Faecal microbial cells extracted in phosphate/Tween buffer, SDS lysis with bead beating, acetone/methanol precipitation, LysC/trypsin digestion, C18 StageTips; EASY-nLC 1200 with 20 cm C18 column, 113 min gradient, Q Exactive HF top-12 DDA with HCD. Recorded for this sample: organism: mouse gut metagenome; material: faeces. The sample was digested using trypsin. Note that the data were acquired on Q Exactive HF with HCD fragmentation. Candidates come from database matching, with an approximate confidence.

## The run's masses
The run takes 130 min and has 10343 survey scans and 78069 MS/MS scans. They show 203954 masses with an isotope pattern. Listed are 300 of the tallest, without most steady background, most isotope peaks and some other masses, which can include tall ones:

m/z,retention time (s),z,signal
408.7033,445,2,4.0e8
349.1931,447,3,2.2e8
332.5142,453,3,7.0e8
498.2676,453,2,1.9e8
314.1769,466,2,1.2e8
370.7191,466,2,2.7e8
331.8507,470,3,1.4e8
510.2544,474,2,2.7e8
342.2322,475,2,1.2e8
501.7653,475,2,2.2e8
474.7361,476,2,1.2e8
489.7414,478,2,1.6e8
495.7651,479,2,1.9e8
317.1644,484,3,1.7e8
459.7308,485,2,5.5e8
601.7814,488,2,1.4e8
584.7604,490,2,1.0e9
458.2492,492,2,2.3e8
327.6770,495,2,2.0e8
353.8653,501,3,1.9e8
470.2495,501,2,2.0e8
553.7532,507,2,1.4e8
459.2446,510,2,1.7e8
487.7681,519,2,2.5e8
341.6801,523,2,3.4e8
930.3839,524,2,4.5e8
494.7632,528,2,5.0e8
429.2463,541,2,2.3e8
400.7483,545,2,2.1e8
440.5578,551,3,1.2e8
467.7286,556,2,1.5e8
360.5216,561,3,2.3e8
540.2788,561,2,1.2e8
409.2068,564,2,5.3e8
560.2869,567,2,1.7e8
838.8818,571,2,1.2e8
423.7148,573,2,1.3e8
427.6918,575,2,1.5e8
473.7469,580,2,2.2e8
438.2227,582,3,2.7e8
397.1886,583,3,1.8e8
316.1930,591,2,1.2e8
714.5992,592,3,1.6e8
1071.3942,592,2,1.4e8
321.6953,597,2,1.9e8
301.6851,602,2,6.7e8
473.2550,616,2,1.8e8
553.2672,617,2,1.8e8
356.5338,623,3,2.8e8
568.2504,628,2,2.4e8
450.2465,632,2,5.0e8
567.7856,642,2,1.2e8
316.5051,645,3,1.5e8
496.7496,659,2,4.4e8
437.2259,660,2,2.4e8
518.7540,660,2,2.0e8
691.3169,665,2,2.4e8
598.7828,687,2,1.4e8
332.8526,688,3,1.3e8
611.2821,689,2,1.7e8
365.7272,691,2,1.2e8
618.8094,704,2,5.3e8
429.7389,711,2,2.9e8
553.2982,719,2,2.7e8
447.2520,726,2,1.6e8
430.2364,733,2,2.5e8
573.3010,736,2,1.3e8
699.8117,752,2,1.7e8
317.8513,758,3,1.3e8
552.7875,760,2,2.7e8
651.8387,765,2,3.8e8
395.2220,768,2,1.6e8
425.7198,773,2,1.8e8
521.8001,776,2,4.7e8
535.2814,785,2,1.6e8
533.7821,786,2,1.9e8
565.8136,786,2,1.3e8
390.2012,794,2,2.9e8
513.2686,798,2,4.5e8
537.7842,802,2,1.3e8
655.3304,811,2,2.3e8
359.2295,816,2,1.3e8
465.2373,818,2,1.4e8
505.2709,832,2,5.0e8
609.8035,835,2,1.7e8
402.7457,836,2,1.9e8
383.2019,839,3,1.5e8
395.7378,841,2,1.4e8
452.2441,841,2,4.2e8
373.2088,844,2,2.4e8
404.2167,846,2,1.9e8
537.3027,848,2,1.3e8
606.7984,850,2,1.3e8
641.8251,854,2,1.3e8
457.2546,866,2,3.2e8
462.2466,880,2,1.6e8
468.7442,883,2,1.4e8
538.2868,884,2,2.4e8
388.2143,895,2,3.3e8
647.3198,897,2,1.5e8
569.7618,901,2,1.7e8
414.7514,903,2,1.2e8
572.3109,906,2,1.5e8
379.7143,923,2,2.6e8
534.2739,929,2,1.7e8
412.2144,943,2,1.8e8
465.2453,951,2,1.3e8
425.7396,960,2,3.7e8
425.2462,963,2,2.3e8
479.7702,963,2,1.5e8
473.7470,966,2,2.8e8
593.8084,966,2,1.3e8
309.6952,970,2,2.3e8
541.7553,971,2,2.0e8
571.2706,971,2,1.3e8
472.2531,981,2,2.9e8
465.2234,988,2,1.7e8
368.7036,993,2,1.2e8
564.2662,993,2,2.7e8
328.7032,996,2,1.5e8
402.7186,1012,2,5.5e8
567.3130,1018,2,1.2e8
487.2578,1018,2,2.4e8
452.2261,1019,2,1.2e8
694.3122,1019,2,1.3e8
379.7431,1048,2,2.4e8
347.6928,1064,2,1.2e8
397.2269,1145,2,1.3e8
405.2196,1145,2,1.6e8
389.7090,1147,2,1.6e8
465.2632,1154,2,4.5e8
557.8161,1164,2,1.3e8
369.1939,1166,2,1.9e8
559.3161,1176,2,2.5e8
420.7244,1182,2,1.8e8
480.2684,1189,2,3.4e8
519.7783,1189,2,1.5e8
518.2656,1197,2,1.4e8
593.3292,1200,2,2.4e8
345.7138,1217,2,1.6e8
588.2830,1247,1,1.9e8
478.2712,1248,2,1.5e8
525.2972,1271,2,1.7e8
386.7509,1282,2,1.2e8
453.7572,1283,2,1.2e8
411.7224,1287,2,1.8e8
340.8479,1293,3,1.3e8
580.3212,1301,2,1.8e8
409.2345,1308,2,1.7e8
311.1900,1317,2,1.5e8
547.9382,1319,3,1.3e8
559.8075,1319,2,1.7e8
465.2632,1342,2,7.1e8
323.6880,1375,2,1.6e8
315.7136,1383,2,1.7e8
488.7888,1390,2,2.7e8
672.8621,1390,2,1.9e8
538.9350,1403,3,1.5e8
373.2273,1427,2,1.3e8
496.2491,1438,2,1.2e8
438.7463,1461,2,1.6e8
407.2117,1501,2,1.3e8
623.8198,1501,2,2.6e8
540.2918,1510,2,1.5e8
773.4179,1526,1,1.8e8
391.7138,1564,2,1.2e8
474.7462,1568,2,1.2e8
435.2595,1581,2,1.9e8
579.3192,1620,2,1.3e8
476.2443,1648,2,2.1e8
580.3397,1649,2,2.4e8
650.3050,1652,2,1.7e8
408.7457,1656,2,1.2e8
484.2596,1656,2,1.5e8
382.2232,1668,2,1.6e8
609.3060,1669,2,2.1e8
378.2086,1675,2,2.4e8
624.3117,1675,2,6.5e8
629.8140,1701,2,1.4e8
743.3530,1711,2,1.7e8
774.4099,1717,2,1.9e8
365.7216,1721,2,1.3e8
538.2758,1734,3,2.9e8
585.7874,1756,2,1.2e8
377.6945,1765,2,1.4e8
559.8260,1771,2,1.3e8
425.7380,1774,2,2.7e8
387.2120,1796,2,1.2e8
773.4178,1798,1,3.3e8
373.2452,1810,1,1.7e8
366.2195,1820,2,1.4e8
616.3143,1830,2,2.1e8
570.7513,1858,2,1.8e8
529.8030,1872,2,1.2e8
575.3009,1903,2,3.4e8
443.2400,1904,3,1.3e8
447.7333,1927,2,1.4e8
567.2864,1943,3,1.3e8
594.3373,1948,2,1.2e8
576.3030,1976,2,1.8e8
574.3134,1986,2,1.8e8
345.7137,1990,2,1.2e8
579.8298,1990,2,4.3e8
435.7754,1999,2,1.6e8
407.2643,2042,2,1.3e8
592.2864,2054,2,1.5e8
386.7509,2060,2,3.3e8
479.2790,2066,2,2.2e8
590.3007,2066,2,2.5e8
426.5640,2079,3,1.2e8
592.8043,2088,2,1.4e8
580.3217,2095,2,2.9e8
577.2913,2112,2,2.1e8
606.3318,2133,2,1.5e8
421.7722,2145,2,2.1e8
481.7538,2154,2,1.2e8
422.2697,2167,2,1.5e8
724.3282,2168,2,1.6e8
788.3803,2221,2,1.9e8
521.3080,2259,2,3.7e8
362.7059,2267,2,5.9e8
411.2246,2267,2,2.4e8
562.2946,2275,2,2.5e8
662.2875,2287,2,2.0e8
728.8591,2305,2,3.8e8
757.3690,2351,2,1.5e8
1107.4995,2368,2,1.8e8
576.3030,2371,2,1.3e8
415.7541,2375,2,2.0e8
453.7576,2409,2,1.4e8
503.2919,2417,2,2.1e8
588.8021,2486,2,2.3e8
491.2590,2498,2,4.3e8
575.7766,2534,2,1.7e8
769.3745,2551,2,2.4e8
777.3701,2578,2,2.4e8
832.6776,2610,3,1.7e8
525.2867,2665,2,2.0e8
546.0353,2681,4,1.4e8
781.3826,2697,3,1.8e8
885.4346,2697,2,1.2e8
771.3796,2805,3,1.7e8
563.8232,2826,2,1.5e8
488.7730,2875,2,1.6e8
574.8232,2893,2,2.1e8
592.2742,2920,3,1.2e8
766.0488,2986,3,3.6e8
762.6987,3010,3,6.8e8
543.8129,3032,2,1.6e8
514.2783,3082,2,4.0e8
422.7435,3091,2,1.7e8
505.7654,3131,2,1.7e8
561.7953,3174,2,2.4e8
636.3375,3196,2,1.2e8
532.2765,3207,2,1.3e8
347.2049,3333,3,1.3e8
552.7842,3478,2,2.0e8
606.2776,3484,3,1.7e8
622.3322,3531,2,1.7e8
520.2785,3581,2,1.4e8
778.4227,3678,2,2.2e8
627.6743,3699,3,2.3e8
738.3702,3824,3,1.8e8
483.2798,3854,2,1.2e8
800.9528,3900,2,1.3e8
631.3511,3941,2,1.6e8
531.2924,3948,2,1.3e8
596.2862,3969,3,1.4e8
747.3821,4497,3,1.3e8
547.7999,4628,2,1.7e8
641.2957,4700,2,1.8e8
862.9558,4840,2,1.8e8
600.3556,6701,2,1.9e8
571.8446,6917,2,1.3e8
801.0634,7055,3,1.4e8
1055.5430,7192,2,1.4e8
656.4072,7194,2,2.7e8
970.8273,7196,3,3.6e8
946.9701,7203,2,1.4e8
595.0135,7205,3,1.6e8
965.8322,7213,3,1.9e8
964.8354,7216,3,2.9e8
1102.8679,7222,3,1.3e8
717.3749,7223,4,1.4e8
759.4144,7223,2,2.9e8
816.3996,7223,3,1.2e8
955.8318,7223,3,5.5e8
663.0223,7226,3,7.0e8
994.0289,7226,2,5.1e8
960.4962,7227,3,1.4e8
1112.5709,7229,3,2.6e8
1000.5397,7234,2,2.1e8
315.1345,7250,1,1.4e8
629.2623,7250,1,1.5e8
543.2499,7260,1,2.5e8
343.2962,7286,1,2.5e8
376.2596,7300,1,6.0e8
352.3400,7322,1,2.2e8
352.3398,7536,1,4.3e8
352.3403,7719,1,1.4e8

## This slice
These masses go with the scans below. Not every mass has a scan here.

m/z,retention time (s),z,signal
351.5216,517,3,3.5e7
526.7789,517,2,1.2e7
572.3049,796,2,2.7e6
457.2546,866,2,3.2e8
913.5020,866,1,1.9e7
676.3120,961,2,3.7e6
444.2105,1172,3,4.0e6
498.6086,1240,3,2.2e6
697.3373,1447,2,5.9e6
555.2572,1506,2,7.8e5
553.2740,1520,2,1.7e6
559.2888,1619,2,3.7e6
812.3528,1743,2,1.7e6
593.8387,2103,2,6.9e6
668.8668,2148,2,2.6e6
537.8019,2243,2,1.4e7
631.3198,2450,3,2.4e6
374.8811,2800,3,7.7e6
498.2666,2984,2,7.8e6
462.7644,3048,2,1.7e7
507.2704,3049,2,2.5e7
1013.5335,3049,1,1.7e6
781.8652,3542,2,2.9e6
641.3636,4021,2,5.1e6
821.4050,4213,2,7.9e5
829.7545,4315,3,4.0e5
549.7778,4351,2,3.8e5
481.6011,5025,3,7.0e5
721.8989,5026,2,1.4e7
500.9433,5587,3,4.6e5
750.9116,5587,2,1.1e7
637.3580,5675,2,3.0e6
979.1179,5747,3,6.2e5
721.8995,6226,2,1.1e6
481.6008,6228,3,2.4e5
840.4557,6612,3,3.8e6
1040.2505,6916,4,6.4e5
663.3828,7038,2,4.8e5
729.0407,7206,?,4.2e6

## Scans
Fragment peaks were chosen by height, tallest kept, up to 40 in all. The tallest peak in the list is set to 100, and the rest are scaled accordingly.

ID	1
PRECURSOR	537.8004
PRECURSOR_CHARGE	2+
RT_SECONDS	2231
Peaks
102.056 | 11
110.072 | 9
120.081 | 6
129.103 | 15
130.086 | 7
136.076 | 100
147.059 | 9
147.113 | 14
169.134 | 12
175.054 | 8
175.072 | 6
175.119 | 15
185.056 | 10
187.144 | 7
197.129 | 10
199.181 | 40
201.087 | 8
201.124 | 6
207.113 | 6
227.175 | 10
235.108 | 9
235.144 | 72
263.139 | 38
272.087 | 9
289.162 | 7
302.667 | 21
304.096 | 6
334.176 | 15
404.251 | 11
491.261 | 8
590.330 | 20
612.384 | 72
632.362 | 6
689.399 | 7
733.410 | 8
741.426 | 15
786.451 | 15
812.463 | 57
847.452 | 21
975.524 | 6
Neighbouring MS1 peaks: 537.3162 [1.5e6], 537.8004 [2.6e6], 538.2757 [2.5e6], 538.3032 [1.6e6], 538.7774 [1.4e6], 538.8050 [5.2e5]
Ions assigned: y1 +R (175.119); y2 +N (289.162); y5 +PLI (612.384); y6 +E (741.426); y7 +A (812.463); y8 +Y (975.524); b2 +VY (263.139); b3 +A (334.176); a2 (235.144); internal-LI-28 (199.181); internal-AE (201.087); internal-YA-28 (207.113); internal-LI (227.175); internal-YA (235.108); imm(E) (102.056); imm(Y) (136.076)
Proposed peptides:
1) VYAEPLINR, near certain, 99%

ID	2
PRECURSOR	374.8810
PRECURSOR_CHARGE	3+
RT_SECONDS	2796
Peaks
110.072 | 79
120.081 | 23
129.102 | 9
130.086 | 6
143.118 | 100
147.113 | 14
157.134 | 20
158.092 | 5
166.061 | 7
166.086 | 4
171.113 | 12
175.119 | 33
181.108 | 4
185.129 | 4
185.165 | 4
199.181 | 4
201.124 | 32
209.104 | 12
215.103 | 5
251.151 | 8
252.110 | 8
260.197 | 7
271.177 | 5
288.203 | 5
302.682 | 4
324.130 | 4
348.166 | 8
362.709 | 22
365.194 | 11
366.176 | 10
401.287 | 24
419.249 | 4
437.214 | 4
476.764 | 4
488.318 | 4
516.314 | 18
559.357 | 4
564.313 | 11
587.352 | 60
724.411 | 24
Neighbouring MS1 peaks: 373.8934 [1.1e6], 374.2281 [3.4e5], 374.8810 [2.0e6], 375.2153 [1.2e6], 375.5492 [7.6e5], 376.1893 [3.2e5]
Ions assigned: y1 +R (175.119); y2 +L (288.203); y3 +L (401.287); y4 +D (516.314); y5 +A (587.352); y6 +H (724.411); y6^2+ (362.709); y7^2+ +L (419.249); y8^2+ +D (476.764); b2 +AV (171.113); y1-17 (158.092); y2-17 (271.177); a2 (143.118); internal-HA-28 (181.108); internal-HA (209.104); internal-VD (215.103); internal-LH (251.151); internal-HAD (324.130); internal-DLH (366.176); internal-DLHA (437.214); imm(H) (110.072)
Proposed peptides:
1) AVDLHADLLR, near certain, 99%

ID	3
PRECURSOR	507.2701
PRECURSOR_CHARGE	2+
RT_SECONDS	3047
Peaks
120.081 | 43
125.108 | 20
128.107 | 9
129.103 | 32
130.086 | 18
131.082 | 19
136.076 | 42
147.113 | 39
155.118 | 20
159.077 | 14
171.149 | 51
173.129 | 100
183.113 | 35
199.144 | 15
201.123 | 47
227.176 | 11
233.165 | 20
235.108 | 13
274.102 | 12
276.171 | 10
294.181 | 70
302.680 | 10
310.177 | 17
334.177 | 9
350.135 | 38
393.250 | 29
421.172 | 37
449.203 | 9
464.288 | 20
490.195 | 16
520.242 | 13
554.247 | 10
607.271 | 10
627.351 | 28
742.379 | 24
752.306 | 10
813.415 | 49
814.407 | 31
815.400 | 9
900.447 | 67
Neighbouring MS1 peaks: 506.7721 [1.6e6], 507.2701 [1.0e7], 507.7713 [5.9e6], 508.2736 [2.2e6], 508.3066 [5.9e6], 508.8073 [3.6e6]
Ions assigned: y1 +K (147.113); y2 +F (294.181); y3 +V (393.250); y4 +A (464.288); y5 +Y (627.351); y1-18 (129.103); y1-17 (130.086); y2-18 (276.171); internal-YAV (334.177); imm(F) (120.081); imm(Y) (136.076)
Proposed peptides:
1) EEKYAVFK, very likely, 90%

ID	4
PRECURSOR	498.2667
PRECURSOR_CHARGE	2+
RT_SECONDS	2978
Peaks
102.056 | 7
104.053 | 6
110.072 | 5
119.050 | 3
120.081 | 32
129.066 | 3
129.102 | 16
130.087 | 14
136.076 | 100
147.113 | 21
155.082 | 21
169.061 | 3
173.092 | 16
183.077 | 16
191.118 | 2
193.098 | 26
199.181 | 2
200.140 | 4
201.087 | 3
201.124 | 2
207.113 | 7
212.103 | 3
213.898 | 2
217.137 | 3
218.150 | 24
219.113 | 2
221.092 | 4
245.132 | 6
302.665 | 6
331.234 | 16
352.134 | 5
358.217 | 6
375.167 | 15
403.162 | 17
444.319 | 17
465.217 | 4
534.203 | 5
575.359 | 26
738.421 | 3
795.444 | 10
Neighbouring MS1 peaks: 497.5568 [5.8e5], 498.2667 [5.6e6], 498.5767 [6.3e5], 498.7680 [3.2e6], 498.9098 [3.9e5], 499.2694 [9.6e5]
Ions assigned: y1 +K (147.113); y2 +A (218.150); y3 +L (331.234); y4 +L (444.319); y5 +M (575.359); y6 +Y (738.421); y7 +G (795.444); b2 +EA (201.087); y1-18 (129.102); y1-17 (130.087); y2-18 (200.140); y2-17 (201.124); b2-18 (183.077); b4-18 (403.162); b5-18 (534.203); a1 (102.056); a2 (173.092); internal-AG (129.066); internal-GY-28 (193.098); internal-ML-28 (217.137); internal-GY (221.092); internal-ML (245.132); internal-GYM (352.134); internal-MLL (358.217); internal-GYML (465.217); imm(M) (104.053); imm(Y) (136.076)
Proposed peptides:
1) EAGYMLLAK, near certain, 99%

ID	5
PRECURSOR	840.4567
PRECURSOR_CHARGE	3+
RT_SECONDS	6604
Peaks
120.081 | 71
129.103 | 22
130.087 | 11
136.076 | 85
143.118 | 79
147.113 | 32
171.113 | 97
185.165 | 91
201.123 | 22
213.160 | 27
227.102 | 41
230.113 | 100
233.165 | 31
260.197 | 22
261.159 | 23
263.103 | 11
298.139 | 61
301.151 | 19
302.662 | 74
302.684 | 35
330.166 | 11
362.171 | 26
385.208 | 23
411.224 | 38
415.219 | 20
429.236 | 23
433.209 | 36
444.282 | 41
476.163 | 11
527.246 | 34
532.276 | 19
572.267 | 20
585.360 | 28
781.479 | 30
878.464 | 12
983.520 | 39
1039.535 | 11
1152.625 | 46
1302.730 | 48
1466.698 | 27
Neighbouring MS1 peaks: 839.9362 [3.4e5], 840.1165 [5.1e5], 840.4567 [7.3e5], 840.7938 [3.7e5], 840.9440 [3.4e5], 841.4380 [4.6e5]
Ions assigned: y1 +K (147.113); y2 +I (260.197); y5 +PVE (585.360); y7 +PV (781.479); y12 (1302.730); b2 +AV (171.113); b4 +VD (385.208); b5 +F (532.276); y1-18 (129.103); y1-17 (130.087); y16-17^2+ (878.464); a2 (143.118); internal-VDF (362.171); imm(F) (120.081)
Proposed peptides:
1) AVVDFITENNLPVMGHPVPVEIK selected as M+1, very likely, 85%

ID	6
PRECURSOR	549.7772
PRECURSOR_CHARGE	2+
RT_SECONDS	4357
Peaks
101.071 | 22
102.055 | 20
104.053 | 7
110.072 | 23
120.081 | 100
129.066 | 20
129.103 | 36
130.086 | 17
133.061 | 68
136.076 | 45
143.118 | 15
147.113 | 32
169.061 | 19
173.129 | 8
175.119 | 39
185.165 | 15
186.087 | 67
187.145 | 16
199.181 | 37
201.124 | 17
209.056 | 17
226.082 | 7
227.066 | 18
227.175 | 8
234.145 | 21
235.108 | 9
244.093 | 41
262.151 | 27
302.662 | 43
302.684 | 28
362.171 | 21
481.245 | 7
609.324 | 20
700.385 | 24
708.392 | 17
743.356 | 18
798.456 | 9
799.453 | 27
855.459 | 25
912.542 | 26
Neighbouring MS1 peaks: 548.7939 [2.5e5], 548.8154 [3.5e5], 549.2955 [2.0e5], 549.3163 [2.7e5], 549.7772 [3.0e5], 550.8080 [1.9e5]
Ions assigned: y1 +K (147.113); y2 +S (234.145); y5 +DFI (609.324); y6 +V (708.392); y7 +F (855.459); b2 +DQ (244.093); y1-18 (129.103); y1-17 (130.086); b2-18 (226.082); b2-17 (227.066); internal-FVD (362.171); imm(Q) (101.071); imm(F) (120.081)
Proposed peptides:
1) DQFVDFISK, very likely, 90%

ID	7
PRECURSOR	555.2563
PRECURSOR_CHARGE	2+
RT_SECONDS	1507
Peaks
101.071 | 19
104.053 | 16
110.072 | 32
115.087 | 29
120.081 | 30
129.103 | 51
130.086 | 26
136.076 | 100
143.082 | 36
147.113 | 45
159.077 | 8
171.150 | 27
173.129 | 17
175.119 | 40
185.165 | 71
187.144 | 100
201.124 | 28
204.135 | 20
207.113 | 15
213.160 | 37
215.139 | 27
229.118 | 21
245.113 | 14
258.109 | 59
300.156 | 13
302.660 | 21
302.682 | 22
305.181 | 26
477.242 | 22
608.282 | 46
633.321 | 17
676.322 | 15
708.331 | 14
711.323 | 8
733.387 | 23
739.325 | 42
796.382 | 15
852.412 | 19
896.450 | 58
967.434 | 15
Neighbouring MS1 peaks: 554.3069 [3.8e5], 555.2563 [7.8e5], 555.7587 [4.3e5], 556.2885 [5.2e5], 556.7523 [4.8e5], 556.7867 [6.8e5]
Ions assigned: y1 +R (175.119); y5 (477.242); y6 +M (608.282); y7 +M (739.325); y8 +L (852.412); y9 +D (967.434); b2 +AA (143.082); b3 +D (258.109); a2 (115.087); internal-ADL (300.156); imm(M) (104.053)
Proposed peptides:
1) AADLMMSSGAR, very likely, 90%

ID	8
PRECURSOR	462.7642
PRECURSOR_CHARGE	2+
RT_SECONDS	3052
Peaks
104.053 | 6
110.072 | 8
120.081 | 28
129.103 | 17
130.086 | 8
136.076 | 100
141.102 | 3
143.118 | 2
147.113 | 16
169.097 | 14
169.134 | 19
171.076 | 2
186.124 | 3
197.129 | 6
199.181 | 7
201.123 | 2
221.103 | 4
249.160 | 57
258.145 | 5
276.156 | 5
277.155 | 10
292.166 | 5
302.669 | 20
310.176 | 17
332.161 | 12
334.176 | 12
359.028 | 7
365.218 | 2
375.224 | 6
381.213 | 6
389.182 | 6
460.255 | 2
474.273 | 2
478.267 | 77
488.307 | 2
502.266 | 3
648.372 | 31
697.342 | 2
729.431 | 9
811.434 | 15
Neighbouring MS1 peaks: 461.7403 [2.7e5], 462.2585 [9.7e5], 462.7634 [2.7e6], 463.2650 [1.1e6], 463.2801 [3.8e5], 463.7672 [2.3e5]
Ions assigned: none made
Proposed peptides: unidentified

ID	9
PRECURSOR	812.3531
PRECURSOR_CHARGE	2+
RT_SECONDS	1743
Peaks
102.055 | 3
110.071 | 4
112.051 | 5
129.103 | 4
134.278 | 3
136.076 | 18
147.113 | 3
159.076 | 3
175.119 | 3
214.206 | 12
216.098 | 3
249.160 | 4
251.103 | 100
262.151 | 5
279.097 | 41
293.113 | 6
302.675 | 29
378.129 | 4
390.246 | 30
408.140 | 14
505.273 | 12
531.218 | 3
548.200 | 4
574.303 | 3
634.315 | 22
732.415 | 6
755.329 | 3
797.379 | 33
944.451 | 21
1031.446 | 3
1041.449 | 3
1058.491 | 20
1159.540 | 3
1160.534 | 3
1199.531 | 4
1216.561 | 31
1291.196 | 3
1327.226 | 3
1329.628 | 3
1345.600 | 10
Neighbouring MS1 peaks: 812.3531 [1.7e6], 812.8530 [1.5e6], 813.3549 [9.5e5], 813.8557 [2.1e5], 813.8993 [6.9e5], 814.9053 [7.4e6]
Ions assigned: y1 +K (147.113); y3 +SR (390.246); y4 +D (505.273); y5 +E (634.315); y6 +Y (797.379); y7 +F (944.451); y8 +N (1058.491); y9 +T (1159.540); y10 +G (1216.561); y11 +E (1345.600); b2 +DY (279.097); b3 +E (408.140); y1-18 (129.103); y10-17 (1199.531); b5-18 (548.200); a2 (251.103); internal-GT (159.076); internal-TN (216.098); internal-YE (293.113); imm(E) (102.055); imm(Y) (136.076); y9 isotope (1160.534)
Proposed peptides:
1) DYEGTNFYEDSRK, near certain, 99%

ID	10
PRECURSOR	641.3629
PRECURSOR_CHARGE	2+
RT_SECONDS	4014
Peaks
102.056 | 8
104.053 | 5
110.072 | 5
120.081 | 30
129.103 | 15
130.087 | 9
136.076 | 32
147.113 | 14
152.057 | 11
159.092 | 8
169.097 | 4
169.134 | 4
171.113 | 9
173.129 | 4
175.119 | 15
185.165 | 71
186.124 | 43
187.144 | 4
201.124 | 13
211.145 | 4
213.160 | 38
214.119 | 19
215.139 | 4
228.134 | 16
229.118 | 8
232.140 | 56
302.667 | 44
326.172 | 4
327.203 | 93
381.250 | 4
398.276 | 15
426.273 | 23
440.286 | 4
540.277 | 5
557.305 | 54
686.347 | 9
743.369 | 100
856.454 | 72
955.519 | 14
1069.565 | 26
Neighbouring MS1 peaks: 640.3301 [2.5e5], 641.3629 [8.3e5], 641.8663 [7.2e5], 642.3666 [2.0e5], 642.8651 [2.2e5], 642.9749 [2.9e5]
Ions assigned: y1 +R (175.119); y2 +G (232.140); y5 +PID (557.305); y6 +E (686.347); y7 +G (743.369); y8 +L (856.454); y9 +V (955.519); y10 +N (1069.565); b2 +VI (213.160); b3 +N (327.203); b4 +V (426.273); y5-17 (540.277); a2 (185.165); a4 (398.276); internal-LG (171.113); internal-NV-28 (186.124); internal-ID-28 (201.124); internal-PI (211.145); internal-NV (214.119); internal-IN (228.134); internal-ID (229.118); internal-PID (326.172); internal-INVL (440.286); imm(E) (102.056)
Proposed peptides:
1) VINVLGEPIDGR, near certain, 99%

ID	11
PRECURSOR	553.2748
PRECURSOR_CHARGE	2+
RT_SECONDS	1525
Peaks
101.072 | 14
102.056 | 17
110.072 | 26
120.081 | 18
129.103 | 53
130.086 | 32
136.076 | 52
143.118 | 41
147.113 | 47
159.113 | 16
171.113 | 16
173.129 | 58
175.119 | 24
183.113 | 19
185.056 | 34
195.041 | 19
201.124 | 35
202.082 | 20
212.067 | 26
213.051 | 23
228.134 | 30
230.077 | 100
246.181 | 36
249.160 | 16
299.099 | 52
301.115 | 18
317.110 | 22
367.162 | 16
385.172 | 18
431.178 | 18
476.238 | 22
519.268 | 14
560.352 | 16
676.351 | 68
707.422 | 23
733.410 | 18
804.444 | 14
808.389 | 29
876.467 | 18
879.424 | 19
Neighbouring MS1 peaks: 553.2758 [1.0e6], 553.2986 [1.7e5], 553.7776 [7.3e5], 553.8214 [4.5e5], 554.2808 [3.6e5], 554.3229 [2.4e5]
Ions assigned: y1 +K (147.113); y2 +V (246.181); y4 +DD (476.238); y6 +TV (676.351); y8 +SI (876.467); b2 +DN (230.077); b3 +S (317.110); y1-18 (129.103); y1-17 (130.086); b2-18 (212.067); b2-17 (213.051); b3-18 (299.099); a2 (202.082); internal-SI-28 (173.129); internal-SI-18 (183.113); internal-SI (201.124); internal-TVDD (431.178)
Proposed peptides:
1) DNSITVDDVK, near certain, 98%

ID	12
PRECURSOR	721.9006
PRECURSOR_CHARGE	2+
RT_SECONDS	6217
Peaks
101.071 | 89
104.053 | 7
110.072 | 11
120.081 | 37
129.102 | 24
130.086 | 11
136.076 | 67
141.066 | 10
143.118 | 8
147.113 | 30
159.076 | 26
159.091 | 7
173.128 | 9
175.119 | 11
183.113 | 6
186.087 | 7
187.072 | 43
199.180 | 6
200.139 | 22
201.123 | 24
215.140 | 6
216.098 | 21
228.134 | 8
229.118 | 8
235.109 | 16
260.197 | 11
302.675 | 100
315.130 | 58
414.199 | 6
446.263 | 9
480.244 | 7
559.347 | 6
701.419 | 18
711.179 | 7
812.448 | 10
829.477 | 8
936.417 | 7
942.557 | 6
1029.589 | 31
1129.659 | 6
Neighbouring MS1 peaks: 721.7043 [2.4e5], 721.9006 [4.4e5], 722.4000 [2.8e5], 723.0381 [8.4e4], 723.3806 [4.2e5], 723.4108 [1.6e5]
Ions assigned: y1 +K (147.113); y2 +L (260.197); y4 +DA (446.263); y5 +L (559.347); y7 +AA (701.419); y8 +Q (829.477); y9 +L (942.557); y10 +S (1029.589); b2 +GE (187.072); b3 +Q (315.130); b4 +V (414.199); y1-18 (129.102); y1-17 (130.086); y8-17 (812.448); a2 (159.076); imm(Q) (101.071)
Proposed peptides:
1) GEQVSLQAALDALK, near certain, 99%

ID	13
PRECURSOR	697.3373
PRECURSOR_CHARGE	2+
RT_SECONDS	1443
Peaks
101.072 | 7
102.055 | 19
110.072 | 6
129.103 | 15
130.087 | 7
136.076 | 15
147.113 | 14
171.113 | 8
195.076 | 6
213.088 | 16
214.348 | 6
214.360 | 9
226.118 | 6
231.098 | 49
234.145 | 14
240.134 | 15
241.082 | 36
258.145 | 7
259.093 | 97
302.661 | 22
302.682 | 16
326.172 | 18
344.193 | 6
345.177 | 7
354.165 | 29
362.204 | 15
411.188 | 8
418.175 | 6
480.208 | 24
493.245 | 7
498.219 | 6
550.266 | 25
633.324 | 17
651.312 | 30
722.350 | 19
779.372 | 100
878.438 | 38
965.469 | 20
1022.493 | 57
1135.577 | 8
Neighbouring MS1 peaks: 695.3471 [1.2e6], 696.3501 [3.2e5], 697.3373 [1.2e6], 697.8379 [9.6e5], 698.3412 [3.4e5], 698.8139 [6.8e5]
Ions assigned: y1 +K (147.113); y2 +S (234.145); y3 +Q (362.204); y4 +M (493.245); y5 +G (550.266); y6 +T (651.312); y7 +A (722.350); y8 +G (779.372); y9 +V (878.438); y10 +S (965.469); y11 +G (1022.493); y12 +I (1135.577); b2 +EE (259.093); y1-18 (129.103); y1-17 (130.087); y3-18 (344.193); y3-17 (345.177); b2-18 (241.082); b3-18 (354.165); b4-18 (411.188); b5-18 (498.219); a1 (102.055); a2 (231.098); internal-IG (171.113); internal-IGS-18 (240.134); internal-IGS (258.145); internal-TGMQ (418.175); imm(Q) (101.072)
Proposed peptides:
1) EEIGSVGATGMQSK, near certain, 99%

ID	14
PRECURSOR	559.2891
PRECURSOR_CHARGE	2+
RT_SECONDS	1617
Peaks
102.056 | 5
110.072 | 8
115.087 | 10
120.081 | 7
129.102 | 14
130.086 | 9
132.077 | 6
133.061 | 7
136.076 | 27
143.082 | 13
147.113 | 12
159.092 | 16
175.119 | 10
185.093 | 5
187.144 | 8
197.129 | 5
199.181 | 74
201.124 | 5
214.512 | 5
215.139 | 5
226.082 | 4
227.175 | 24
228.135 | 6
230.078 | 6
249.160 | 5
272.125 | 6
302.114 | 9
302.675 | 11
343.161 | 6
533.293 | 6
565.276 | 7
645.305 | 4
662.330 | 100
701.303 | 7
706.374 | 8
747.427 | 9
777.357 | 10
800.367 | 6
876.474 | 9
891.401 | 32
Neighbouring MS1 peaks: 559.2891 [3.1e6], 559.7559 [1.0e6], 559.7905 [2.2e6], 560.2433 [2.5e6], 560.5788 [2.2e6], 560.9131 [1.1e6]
Ions assigned: y1 +R (175.119); y5 (565.276); y6 +P (662.330); y7 +D (777.357); y8 +N (891.401); b2 +LL (227.175); y6-17 (645.305); a2 (199.181); internal-PS (185.093); internal-LN (228.135); internal-ND (230.078); internal-LND (343.161)
Proposed peptides:
1) LLNDPSMTAR, near certain, 99%

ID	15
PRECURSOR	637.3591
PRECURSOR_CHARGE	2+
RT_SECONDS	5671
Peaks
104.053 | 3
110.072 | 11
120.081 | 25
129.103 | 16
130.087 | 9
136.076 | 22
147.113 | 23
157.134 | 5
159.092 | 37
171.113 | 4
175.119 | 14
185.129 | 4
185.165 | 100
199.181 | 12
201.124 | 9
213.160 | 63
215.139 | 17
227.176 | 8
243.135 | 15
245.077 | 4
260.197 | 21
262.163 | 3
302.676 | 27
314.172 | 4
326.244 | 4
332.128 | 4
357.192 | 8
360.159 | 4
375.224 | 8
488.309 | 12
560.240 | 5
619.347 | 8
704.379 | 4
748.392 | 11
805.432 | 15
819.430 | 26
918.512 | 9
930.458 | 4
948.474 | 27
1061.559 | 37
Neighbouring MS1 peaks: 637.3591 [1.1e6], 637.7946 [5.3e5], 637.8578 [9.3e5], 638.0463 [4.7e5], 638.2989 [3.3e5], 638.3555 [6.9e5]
Ions assigned: y1 +K (147.113); y2 +L (260.197); y3 +D (375.224); y4 +L (488.309); y5 +M (619.347); y6 +E (748.392); y7 +A (819.430); y8 +E (948.474); y9 +L (1061.559); b2 +VL (213.160); b3 +L (326.244); y1-18 (129.103); y1-17 (130.087); y8-18 (930.458); a2 (185.165); internal-LL-28 (199.181); internal-LE-28 (215.139); internal-LL (227.176); internal-LE (243.135); internal-LEA (314.172); internal-AEM (332.128); internal-MLD (360.159); imm(M) (104.053)
Proposed peptides:
1) VLLEAEMLDLK, near certain, 99%

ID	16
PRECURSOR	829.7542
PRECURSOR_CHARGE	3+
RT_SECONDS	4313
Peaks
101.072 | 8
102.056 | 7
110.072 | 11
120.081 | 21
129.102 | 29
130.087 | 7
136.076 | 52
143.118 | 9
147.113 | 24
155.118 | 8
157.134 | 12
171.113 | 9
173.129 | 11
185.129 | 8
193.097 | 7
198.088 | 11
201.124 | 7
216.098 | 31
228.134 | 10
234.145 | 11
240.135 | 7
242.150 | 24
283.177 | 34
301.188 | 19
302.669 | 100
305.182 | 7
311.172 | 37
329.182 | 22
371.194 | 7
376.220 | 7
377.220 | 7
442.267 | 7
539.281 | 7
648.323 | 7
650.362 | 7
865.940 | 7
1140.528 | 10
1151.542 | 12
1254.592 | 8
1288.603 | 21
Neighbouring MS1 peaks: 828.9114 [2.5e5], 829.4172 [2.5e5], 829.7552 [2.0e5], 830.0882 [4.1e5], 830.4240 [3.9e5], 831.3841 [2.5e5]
Ions assigned: y1 +K (147.113); y2 +S (234.145); y3 +A (305.182); y4 +A (376.220); y5 +Y (539.281); y12 (1151.542); y13 +H (1288.603); b3 +AGS (216.098); b4 +I (329.182); b5 +I (442.267); y1-18 (129.102); y1-17 (130.087); b3-18 (198.088); b4-18 (311.172); a2 (101.072); a4 (301.188); internal-SI-28 (173.129); internal-SI (201.124); internal-IN (228.134); imm(H) (110.072); imm(Y) (136.076)
Proposed peptides:
1) AGSIINMASVVGVHGNAGQANYAASK, very likely, 90%

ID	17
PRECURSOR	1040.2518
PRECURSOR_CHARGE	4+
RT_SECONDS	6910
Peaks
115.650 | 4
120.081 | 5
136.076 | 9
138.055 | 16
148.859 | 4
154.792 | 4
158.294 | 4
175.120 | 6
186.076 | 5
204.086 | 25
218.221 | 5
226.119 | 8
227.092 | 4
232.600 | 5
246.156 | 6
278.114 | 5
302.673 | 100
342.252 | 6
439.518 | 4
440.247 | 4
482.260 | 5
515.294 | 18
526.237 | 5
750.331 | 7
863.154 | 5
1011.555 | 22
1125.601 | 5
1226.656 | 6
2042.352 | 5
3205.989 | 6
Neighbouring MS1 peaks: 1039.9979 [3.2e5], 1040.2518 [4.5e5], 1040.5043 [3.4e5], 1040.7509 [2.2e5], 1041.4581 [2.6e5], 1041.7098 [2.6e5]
Ions assigned: y1 +R (175.120); y2 +A (246.156); y5 +PAT (515.294); y10 (1011.555); y11 +N (1125.601); y12 +T (1226.656); b6 (750.331); internal-YGG (278.114); internal-PQLT (440.247); internal-PGDVI (482.260); imm(F) (120.081); imm(Y) (136.076)
Proposed peptides:
1) IDQTYEPGDVIPGGFMGSYGTYGGEPQLTNPTGLQPATAR selected as M+2, toss-up, 60%

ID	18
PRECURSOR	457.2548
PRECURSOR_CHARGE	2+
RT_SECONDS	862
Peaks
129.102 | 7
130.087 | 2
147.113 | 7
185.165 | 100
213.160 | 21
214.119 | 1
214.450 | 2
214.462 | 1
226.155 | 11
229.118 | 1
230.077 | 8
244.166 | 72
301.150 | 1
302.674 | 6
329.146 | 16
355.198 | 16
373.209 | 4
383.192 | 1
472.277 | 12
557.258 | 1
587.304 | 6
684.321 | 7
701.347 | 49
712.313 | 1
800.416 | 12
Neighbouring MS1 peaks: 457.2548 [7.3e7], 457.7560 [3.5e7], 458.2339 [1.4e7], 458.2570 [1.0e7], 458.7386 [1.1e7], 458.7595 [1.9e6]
Ions assigned: y1 +K (147.113); y2 +P (244.166); y3 +E (373.209); y4 +V (472.277); y5 +D (587.304); y6 +N (701.347); y7 +V (800.416); b2 +LV (213.160); y1-18 (129.102); y1-17 (130.087); y2-18 (226.155); y3-18 (355.198); y6-17 (684.321); a2 (185.165); internal-VN (214.119); internal-VE (229.118); internal-ND (230.077); internal-VND (329.146)
Proposed peptides:
1) LVNDVEPK, near certain, 99%

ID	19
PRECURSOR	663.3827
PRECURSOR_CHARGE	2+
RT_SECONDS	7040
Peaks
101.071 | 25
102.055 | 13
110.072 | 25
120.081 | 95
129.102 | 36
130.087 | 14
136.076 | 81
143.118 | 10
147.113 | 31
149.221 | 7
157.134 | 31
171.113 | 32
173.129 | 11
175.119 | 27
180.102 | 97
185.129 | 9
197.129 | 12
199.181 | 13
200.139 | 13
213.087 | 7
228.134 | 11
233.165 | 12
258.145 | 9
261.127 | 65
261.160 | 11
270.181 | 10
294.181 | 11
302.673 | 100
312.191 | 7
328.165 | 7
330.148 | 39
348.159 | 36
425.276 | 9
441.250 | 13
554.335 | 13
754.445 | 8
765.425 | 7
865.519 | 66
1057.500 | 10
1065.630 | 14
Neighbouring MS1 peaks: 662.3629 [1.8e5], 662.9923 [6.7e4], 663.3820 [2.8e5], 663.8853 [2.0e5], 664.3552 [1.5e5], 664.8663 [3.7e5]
Ions assigned: y1 +K (147.113); y2 +F (294.181); y3 +F (441.250); y4 +L (554.335); y7 +PTI (865.519); y9 +SI (1065.630); b2 +IM(ox) (261.127); b3 +S (348.159); y1-18 (129.102); y1-17 (130.087); b2-64 (197.129); b3-18 (330.148); internal-IPT (312.191); internal-IPTI (425.276); imm(F) (120.081)
Proposed peptides:
1) IM(ox)SIPTILFFK, near certain, 99%

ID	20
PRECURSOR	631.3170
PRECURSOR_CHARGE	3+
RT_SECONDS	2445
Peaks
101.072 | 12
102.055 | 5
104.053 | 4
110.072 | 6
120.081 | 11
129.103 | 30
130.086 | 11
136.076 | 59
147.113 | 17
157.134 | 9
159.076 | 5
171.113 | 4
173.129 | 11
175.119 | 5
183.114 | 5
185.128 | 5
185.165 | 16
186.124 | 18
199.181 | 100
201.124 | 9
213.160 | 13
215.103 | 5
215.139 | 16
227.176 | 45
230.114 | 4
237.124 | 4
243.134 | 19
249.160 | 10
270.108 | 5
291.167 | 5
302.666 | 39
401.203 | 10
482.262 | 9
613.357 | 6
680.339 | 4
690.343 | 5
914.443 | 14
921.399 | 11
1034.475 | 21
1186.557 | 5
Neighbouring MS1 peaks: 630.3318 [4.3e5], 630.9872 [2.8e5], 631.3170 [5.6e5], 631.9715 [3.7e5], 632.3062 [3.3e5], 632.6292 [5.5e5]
Ions assigned: y1 +K (147.113); y3 +SG (291.167); y8 (680.339); y10 +PH (914.443); y14 (1186.557); b2 +II (227.176); y1-18 (129.103); y1-17 (130.086); y2-18 (186.124); a2 (199.181); internal-SA (159.076); internal-IV-28 (185.165); internal-IV (213.160); internal-VD (215.103); imm(H) (110.072); imm(F) (120.081); imm(Y) (136.076)
Proposed peptides:
1) IIVDTYGGSAPHGGGAFSGK selected as M+1, very likely, 90%

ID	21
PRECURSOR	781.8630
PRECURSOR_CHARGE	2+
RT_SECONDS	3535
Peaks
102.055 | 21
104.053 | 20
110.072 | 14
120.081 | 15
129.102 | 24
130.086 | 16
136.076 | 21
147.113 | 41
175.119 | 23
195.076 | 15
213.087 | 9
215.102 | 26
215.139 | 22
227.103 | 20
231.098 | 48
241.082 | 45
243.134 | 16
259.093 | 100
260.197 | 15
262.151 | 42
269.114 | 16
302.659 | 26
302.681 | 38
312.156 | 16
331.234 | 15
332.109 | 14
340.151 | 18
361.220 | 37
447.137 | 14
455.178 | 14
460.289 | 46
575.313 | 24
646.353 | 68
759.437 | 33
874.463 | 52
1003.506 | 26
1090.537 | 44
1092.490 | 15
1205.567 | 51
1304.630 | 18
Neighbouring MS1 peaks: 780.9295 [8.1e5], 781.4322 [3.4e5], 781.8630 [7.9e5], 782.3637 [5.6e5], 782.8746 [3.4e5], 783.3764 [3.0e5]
Ions assigned: y1 +R (175.119); y2 +S (262.151); y3 +V (361.220); y4 +V (460.289); y5 +D (575.313); y6 +A (646.353); y7 +I (759.437); y8 +D (874.463); y9 +E (1003.506); y10 +S (1090.537); y11 +D (1205.567); y12 +V (1304.630); b2 +EE (259.093); b2-18 (241.082); b3-18 (340.151); b4-18 (455.178); a1 (102.055); a2 (231.098); internal-VD (215.102); internal-DSE (332.109); internal-DSED (447.137)
Proposed peptides:
1) EEVDSEDIADVVSR, near certain, 99%

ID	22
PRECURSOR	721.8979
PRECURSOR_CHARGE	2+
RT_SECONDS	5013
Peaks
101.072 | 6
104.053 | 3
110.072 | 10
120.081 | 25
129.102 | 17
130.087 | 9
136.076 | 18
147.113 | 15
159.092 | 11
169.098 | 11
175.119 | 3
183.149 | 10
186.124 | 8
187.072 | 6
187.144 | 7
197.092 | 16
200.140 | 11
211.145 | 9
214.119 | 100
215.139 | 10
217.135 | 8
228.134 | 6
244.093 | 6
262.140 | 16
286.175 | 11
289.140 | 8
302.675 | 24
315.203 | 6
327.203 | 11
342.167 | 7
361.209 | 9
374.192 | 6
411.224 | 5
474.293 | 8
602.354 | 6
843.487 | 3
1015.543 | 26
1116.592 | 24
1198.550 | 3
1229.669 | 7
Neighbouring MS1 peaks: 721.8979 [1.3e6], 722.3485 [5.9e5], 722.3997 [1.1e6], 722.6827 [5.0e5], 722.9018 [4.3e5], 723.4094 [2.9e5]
Ions assigned: y1 +K (147.113); y2 +D (262.140); y3 +V (361.209); y4 +I (474.293); y5 +Q (602.354); y7 +LQ (843.487); y9 +GD (1015.543); y10 +T (1116.592); y11 +I (1229.669); b2 +VN (214.119); b3 +I (327.203); y1-18 (129.102); y1-17 (130.087); b2-17 (197.092); b4-17 (411.224); a2 (186.124); internal-IT-28 (187.144); internal-NI-28 (200.140); internal-IT (215.139); internal-NI (228.134); imm(Q) (101.072)
Proposed peptides:
1) VNITGDLQQIVDK, near certain, 99%

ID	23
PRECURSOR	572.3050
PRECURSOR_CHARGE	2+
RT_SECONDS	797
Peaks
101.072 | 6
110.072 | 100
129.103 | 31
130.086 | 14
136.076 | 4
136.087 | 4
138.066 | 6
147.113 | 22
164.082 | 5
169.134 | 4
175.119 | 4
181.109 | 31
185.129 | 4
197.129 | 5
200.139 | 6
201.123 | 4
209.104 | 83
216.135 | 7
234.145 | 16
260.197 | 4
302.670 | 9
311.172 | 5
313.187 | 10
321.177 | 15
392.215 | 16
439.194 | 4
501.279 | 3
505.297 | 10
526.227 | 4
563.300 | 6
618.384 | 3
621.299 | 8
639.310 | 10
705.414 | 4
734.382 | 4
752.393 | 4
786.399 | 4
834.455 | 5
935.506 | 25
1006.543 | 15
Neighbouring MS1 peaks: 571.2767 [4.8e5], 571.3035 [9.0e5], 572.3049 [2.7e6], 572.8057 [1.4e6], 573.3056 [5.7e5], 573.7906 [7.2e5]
Ions assigned: y1 +K (147.113); y2 +S (234.145); y3 +S (321.177); y4 +A (392.215); y5 +L (505.297); y6 +I (618.384); y7 +S (705.414); y8 +E (834.455); y9 +T (935.506); y10 +A (1006.543); b2 +HA (209.104); b4 +TE (439.194); b5 +S (526.227); b6 +I (639.310); b7 +L (752.393); y1-18 (129.103); y1-17 (130.086); y2-18 (216.135); b6-18 (621.299); b7-18 (734.382); a2 (181.109); precursor-18^2+ (563.300); internal-LA (185.129); internal-SI (201.123); imm(H) (110.072)
Proposed peptides:
1) HATESILASSK, near certain, 99%

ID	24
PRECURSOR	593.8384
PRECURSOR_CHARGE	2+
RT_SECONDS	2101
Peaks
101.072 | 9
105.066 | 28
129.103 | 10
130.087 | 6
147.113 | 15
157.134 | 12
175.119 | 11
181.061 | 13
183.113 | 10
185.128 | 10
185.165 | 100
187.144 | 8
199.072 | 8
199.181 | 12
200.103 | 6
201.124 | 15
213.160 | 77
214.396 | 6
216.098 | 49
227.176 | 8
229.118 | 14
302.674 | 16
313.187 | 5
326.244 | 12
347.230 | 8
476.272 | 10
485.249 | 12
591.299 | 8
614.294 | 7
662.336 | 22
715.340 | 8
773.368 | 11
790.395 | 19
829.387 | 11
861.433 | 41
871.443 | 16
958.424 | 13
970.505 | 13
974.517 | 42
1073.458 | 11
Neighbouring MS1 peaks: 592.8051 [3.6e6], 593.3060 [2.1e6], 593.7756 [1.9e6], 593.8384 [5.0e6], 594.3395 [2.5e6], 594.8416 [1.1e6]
Ions assigned: y1 +K (147.113); y3 +TV (347.230); y4 +E (476.272); y5 +D (591.299); y6 +A (662.336); y7 +Q (790.395); y8 +A (861.433); y9 +L (974.517); b2 +VL (213.160); b3 +L (326.244); y1-18 (129.103); y1-17 (130.087); y7-17 (773.368); a2 (185.165); internal-LA-28 (157.134); internal-TV-18 (183.113); internal-LA (185.128); internal-LL-28 (199.181); internal-AQ (200.103); internal-TV (201.124); internal-LL (227.176); internal-LAQ (313.187); imm(Q) (101.072)
Proposed peptides:
1) VLLAQADETVK, near certain, 99%

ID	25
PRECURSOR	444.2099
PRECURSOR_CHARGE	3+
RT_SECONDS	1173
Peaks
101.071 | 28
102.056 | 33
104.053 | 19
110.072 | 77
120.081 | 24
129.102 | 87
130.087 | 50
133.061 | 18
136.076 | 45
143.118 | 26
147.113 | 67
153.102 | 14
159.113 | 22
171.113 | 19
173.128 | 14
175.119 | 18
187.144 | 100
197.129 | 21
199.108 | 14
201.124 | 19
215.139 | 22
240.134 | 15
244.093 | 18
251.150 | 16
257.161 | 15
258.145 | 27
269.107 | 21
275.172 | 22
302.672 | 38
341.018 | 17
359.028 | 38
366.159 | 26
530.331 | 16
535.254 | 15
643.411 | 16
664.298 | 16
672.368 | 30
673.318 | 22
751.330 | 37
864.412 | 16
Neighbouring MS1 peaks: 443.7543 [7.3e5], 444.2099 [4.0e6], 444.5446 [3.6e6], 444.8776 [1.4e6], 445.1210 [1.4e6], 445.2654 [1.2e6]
Ions assigned: y1 +K (147.113); y2 +Q (275.172); y4 +ME (535.254); y5 +E (664.298); y6 +S (751.330); y7 +I (864.412); b2 +TP (199.108); y1-18 (129.102); y1-17 (130.087); y2-18 (257.161); y2-17 (258.145); a2 (171.113); internal-PMH (366.159); imm(Q) (101.071); imm(E) (102.056); imm(M) (104.053); imm(H) (110.072)
Proposed peptides:
1) TPMHISEMEQK, near certain, 99%

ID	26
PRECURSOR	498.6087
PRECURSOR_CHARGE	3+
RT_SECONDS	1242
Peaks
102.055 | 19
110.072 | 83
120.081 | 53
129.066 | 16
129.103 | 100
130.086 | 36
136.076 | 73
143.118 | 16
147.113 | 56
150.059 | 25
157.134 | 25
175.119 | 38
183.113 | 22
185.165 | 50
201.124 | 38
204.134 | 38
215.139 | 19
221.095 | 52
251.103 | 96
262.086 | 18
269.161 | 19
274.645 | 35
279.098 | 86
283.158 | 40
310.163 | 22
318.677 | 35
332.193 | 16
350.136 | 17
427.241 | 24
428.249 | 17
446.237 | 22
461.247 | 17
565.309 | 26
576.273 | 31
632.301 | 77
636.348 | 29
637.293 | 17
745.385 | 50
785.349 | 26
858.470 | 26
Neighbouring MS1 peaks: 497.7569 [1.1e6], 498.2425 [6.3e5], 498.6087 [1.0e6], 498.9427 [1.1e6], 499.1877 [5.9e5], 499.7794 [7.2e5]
Ions assigned: y1 +K (147.113); y2 +G (204.134); y4 +GA (332.193); y5 +N (446.237); y7 +GE (632.301); y8 +L (745.385); y9 +L (858.470); b4 (428.249); b5 +H (565.309); b5^2+ (283.158); b6 +A (636.348); b6^2+ (318.677); y1-18 (129.103); y1-17 (130.086); b5-17^2+ (274.645); b6-17^2+ (310.163); internal-GA (129.066); imm(E) (102.055); imm(H) (110.072)
Proposed peptides:
1) KGEIHALLGENGAGK, near certain, 99%

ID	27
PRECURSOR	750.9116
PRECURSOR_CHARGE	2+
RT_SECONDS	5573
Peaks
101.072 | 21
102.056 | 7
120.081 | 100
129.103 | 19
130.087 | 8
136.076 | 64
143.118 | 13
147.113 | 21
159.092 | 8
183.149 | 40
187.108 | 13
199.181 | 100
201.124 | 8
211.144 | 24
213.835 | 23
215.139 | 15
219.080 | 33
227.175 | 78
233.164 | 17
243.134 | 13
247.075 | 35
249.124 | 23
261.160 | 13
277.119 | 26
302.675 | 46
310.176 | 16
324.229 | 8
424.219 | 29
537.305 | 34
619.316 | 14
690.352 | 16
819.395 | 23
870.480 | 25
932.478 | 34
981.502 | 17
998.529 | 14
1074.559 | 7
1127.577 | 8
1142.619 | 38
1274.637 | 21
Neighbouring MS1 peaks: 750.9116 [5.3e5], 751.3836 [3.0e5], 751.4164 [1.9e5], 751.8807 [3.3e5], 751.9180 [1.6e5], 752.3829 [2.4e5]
Ions assigned: y1 +K (147.113); y2 +Y (310.176); y3 +N (424.219); y4 +L (537.305); y7 +GYI (870.480); y8 +Q (998.529); y9 +E (1127.577); y10 +F (1274.637); b2 +IL (227.175); y1-18 (129.103); y1-17 (130.087); y8-17 (981.502); a2 (199.181); internal-LF-28 (233.164); internal-FE-28 (249.124); internal-LF (261.160); internal-FE (277.119); imm(Q) (101.072); imm(E) (102.056); imm(F) (120.081); imm(Y) (136.076)
Proposed peptides:
1) ILFEQGYILNYK, near certain, 99%

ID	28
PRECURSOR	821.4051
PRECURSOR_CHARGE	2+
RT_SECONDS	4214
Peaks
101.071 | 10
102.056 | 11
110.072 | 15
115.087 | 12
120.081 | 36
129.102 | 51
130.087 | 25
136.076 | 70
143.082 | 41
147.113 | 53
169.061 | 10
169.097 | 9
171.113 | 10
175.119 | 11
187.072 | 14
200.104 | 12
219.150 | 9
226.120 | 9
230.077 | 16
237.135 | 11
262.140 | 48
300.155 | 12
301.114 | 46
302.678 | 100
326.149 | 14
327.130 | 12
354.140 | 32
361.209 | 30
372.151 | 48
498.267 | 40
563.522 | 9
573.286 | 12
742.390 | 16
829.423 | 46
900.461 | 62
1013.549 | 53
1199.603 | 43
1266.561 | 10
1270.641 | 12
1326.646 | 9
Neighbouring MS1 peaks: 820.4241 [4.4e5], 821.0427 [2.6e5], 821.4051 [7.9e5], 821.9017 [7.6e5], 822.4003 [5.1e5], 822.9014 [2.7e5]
Ions assigned: y1 +K (147.113); y2 +D (262.140); y3 +V (361.209); y4 +H (498.267); y6 +ML (742.390); y7 +S (829.423); y8 +A (900.461); y9 +L (1013.549); y11 +GE (1199.603); y12 +A (1270.641); b2 +AA (143.082); b3 +G (200.104); b5 +GD (372.151); y1-18 (129.102); y1-17 (130.087); b5-18 (354.140); a2 (115.087); internal-DA (187.072); internal-GGD (230.077); internal-HV (237.135); internal-GEL (300.155); internal-AGGD (301.114); imm(E) (102.056); imm(H) (110.072)
Proposed peptides:
1) AAGGDAGELASMLHVDK, near certain, 99%

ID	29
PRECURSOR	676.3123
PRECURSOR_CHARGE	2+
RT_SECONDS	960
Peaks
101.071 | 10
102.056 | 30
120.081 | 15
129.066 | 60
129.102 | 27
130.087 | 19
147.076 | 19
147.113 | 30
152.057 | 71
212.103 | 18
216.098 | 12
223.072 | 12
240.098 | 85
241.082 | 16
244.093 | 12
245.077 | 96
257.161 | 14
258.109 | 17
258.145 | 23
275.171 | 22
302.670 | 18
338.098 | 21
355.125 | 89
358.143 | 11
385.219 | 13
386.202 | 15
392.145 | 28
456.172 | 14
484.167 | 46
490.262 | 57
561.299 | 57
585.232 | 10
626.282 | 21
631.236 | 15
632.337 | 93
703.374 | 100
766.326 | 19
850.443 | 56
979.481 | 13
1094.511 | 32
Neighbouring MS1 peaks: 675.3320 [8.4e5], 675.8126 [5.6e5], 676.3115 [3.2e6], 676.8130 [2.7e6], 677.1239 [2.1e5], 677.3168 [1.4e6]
Ions assigned: y1 +K (147.113); y6 (766.326); y10^2+ (626.282); y1-18 (129.102); y1-17 (130.087); imm(E) (102.056)
Proposed peptides:
1) VPMEKPEDYDK selected as M+1, toss-up, 55%
2) EDQM(ox)VESQLEK, long shot, 15%
Another sequence also explains some of the peaks.

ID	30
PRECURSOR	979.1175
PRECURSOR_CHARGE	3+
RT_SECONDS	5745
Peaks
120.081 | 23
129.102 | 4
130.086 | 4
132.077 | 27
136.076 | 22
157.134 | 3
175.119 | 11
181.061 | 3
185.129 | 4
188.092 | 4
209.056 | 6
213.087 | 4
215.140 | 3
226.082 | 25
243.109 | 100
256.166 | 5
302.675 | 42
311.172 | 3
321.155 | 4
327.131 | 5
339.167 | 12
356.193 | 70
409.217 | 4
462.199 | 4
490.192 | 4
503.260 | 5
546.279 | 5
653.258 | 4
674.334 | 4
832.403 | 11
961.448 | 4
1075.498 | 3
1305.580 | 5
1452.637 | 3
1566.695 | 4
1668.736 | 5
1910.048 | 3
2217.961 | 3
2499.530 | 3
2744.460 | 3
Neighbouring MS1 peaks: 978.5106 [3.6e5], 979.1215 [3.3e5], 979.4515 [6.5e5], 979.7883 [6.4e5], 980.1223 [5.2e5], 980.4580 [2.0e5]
Ions assigned: y1 +R (175.119); y3 +AY (409.217); y4 +H (546.279); y6 +GA (674.334); y8 +GT (832.403); y9 +E (961.448); y10 +N (1075.498); y12 +TE (1305.580); y13 +F (1452.637); y14 +N (1566.695); b2 +NQ (243.109); b3 +L (356.193); b4 +F (503.260); y2-17 (321.155); b2-17 (226.082); b3-17 (339.167); internal-PD (213.087); internal-LT (215.140); internal-PDN (327.131); internal-PDNY (490.192); internal-PDNYY (653.258); imm(F) (120.081); imm(Y) (136.076)
Proposed peptides:
1) NQLFPDNYYLTNFTENEGTGAHAYR, near certain, 99%

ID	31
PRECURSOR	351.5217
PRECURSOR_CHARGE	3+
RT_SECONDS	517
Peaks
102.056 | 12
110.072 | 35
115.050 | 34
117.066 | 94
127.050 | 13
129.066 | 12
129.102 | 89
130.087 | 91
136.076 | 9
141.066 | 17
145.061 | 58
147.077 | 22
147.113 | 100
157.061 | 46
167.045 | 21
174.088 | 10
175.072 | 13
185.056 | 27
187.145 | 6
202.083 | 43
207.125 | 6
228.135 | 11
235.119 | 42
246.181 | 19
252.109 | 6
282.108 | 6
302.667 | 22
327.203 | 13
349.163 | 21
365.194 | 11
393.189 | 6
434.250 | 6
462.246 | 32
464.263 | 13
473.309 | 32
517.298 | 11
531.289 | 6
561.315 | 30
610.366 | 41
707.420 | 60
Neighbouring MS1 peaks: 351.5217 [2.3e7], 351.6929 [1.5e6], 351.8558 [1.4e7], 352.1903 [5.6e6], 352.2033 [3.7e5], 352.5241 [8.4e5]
Ions assigned: y1 +K (147.113); y2 +V (246.181); y4 +NL (473.309); y5 +H (610.366); y6 +P (707.420); b2 +GS (145.061); y1-18 (129.102); y1-17 (130.087); b2-18 (127.050); a2 (117.066); internal-SS-28 (147.077); internal-SS-18 (157.061); internal-SN-28 (174.088); internal-SS (175.072); internal-SN (202.083); internal-PH-28 (207.125); internal-NL (228.135); internal-PH (235.119); internal-HN (252.109); internal-NLV (327.203); internal-NPH (349.163); internal-HNL (365.194); internal-PHNL (462.246); internal-HNLV (464.263); internal-PHNLV (561.315); imm(H) (110.072)
Proposed peptides:
1) GSSNPHNLVK, near certain, 99%

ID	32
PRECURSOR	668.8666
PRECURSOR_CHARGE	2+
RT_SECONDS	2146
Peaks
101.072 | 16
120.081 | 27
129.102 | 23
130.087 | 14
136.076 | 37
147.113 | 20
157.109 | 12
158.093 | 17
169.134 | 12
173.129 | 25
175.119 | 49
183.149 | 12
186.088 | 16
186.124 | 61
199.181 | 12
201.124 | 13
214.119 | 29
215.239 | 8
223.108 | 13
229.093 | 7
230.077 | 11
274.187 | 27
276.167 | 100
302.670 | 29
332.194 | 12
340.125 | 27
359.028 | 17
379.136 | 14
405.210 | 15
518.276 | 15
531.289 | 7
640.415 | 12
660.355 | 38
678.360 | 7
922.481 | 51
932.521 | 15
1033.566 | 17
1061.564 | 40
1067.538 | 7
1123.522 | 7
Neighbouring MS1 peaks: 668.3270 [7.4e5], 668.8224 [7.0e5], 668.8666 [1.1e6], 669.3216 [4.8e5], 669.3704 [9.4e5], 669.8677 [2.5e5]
Ions assigned: y1 +R (175.119); y2 +T (276.167); y3 +E (405.210); y9 (1067.538); b6 (640.415); b8 +YE (932.521); b9 +E (1061.564); b9^2+ (531.289); y1-18 (157.109); y1-17 (158.093); a9 (1033.566); precursor-17^2+ (660.355); imm(Y) (136.076)
Proposed peptides:
1) RISGLIYEETR, very likely, 85%

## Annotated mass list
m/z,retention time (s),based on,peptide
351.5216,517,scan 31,GSSNPHNLVK
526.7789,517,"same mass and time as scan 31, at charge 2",GSSNPHNLVK
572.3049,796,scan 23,HATESILASSK
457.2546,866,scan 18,LVNDVEPK
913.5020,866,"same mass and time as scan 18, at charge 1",LVNDVEPK
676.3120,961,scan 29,VPMEKPEDYDK selected as M+1 (uncertain)
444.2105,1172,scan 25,TPMHISEMEQK
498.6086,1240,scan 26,KGEIHALLGENGAGK
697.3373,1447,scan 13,EEIGSVGATGMQSK
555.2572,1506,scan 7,AADLMMSSGAR
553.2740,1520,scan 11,DNSITVDDVK
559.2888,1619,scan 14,LLNDPSMTAR
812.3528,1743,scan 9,DYEGTNFYEDSRK
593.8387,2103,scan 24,VLLAQADETVK
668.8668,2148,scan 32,RISGLIYEETR
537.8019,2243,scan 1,VYAEPLINR
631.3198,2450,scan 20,IIVDTYGGSAPHGGGAFSGK selected as M+1
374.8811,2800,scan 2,AVDLHADLLR
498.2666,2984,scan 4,EAGYMLLAK
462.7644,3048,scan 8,not assigned
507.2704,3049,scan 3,EEKYAVFK
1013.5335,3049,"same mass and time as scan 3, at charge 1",EEKYAVFK
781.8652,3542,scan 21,EEVDSEDIADVVSR
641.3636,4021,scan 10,VINVLGEPIDGR
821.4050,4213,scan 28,AAGGDAGELASMLHVDK
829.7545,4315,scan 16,AGSIINMASVVGVHGNAGQANYAASK
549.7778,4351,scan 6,DQFVDFISK
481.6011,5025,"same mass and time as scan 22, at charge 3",VNITGDLQQIVDK
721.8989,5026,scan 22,VNITGDLQQIVDK
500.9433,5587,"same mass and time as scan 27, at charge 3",ILFEQGYILNYK
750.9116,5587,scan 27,ILFEQGYILNYK
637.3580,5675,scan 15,VLLEAEMLDLK
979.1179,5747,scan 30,NQLFPDNYYLTNFTENEGTGAHAYR
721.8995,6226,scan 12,GEQVSLQAALDALK
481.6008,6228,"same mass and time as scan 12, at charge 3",GEQVSLQAALDALK
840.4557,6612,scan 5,AVVDFITENNLPVMGHPVPVEIK selected as M+1
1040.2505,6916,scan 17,IDQTYEPGDVIPGGFMGSYGTYGGEPQLTNPTGLQPATAR selected as M+2 (uncertain)
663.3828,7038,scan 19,IM(ox)SIPTILFFK
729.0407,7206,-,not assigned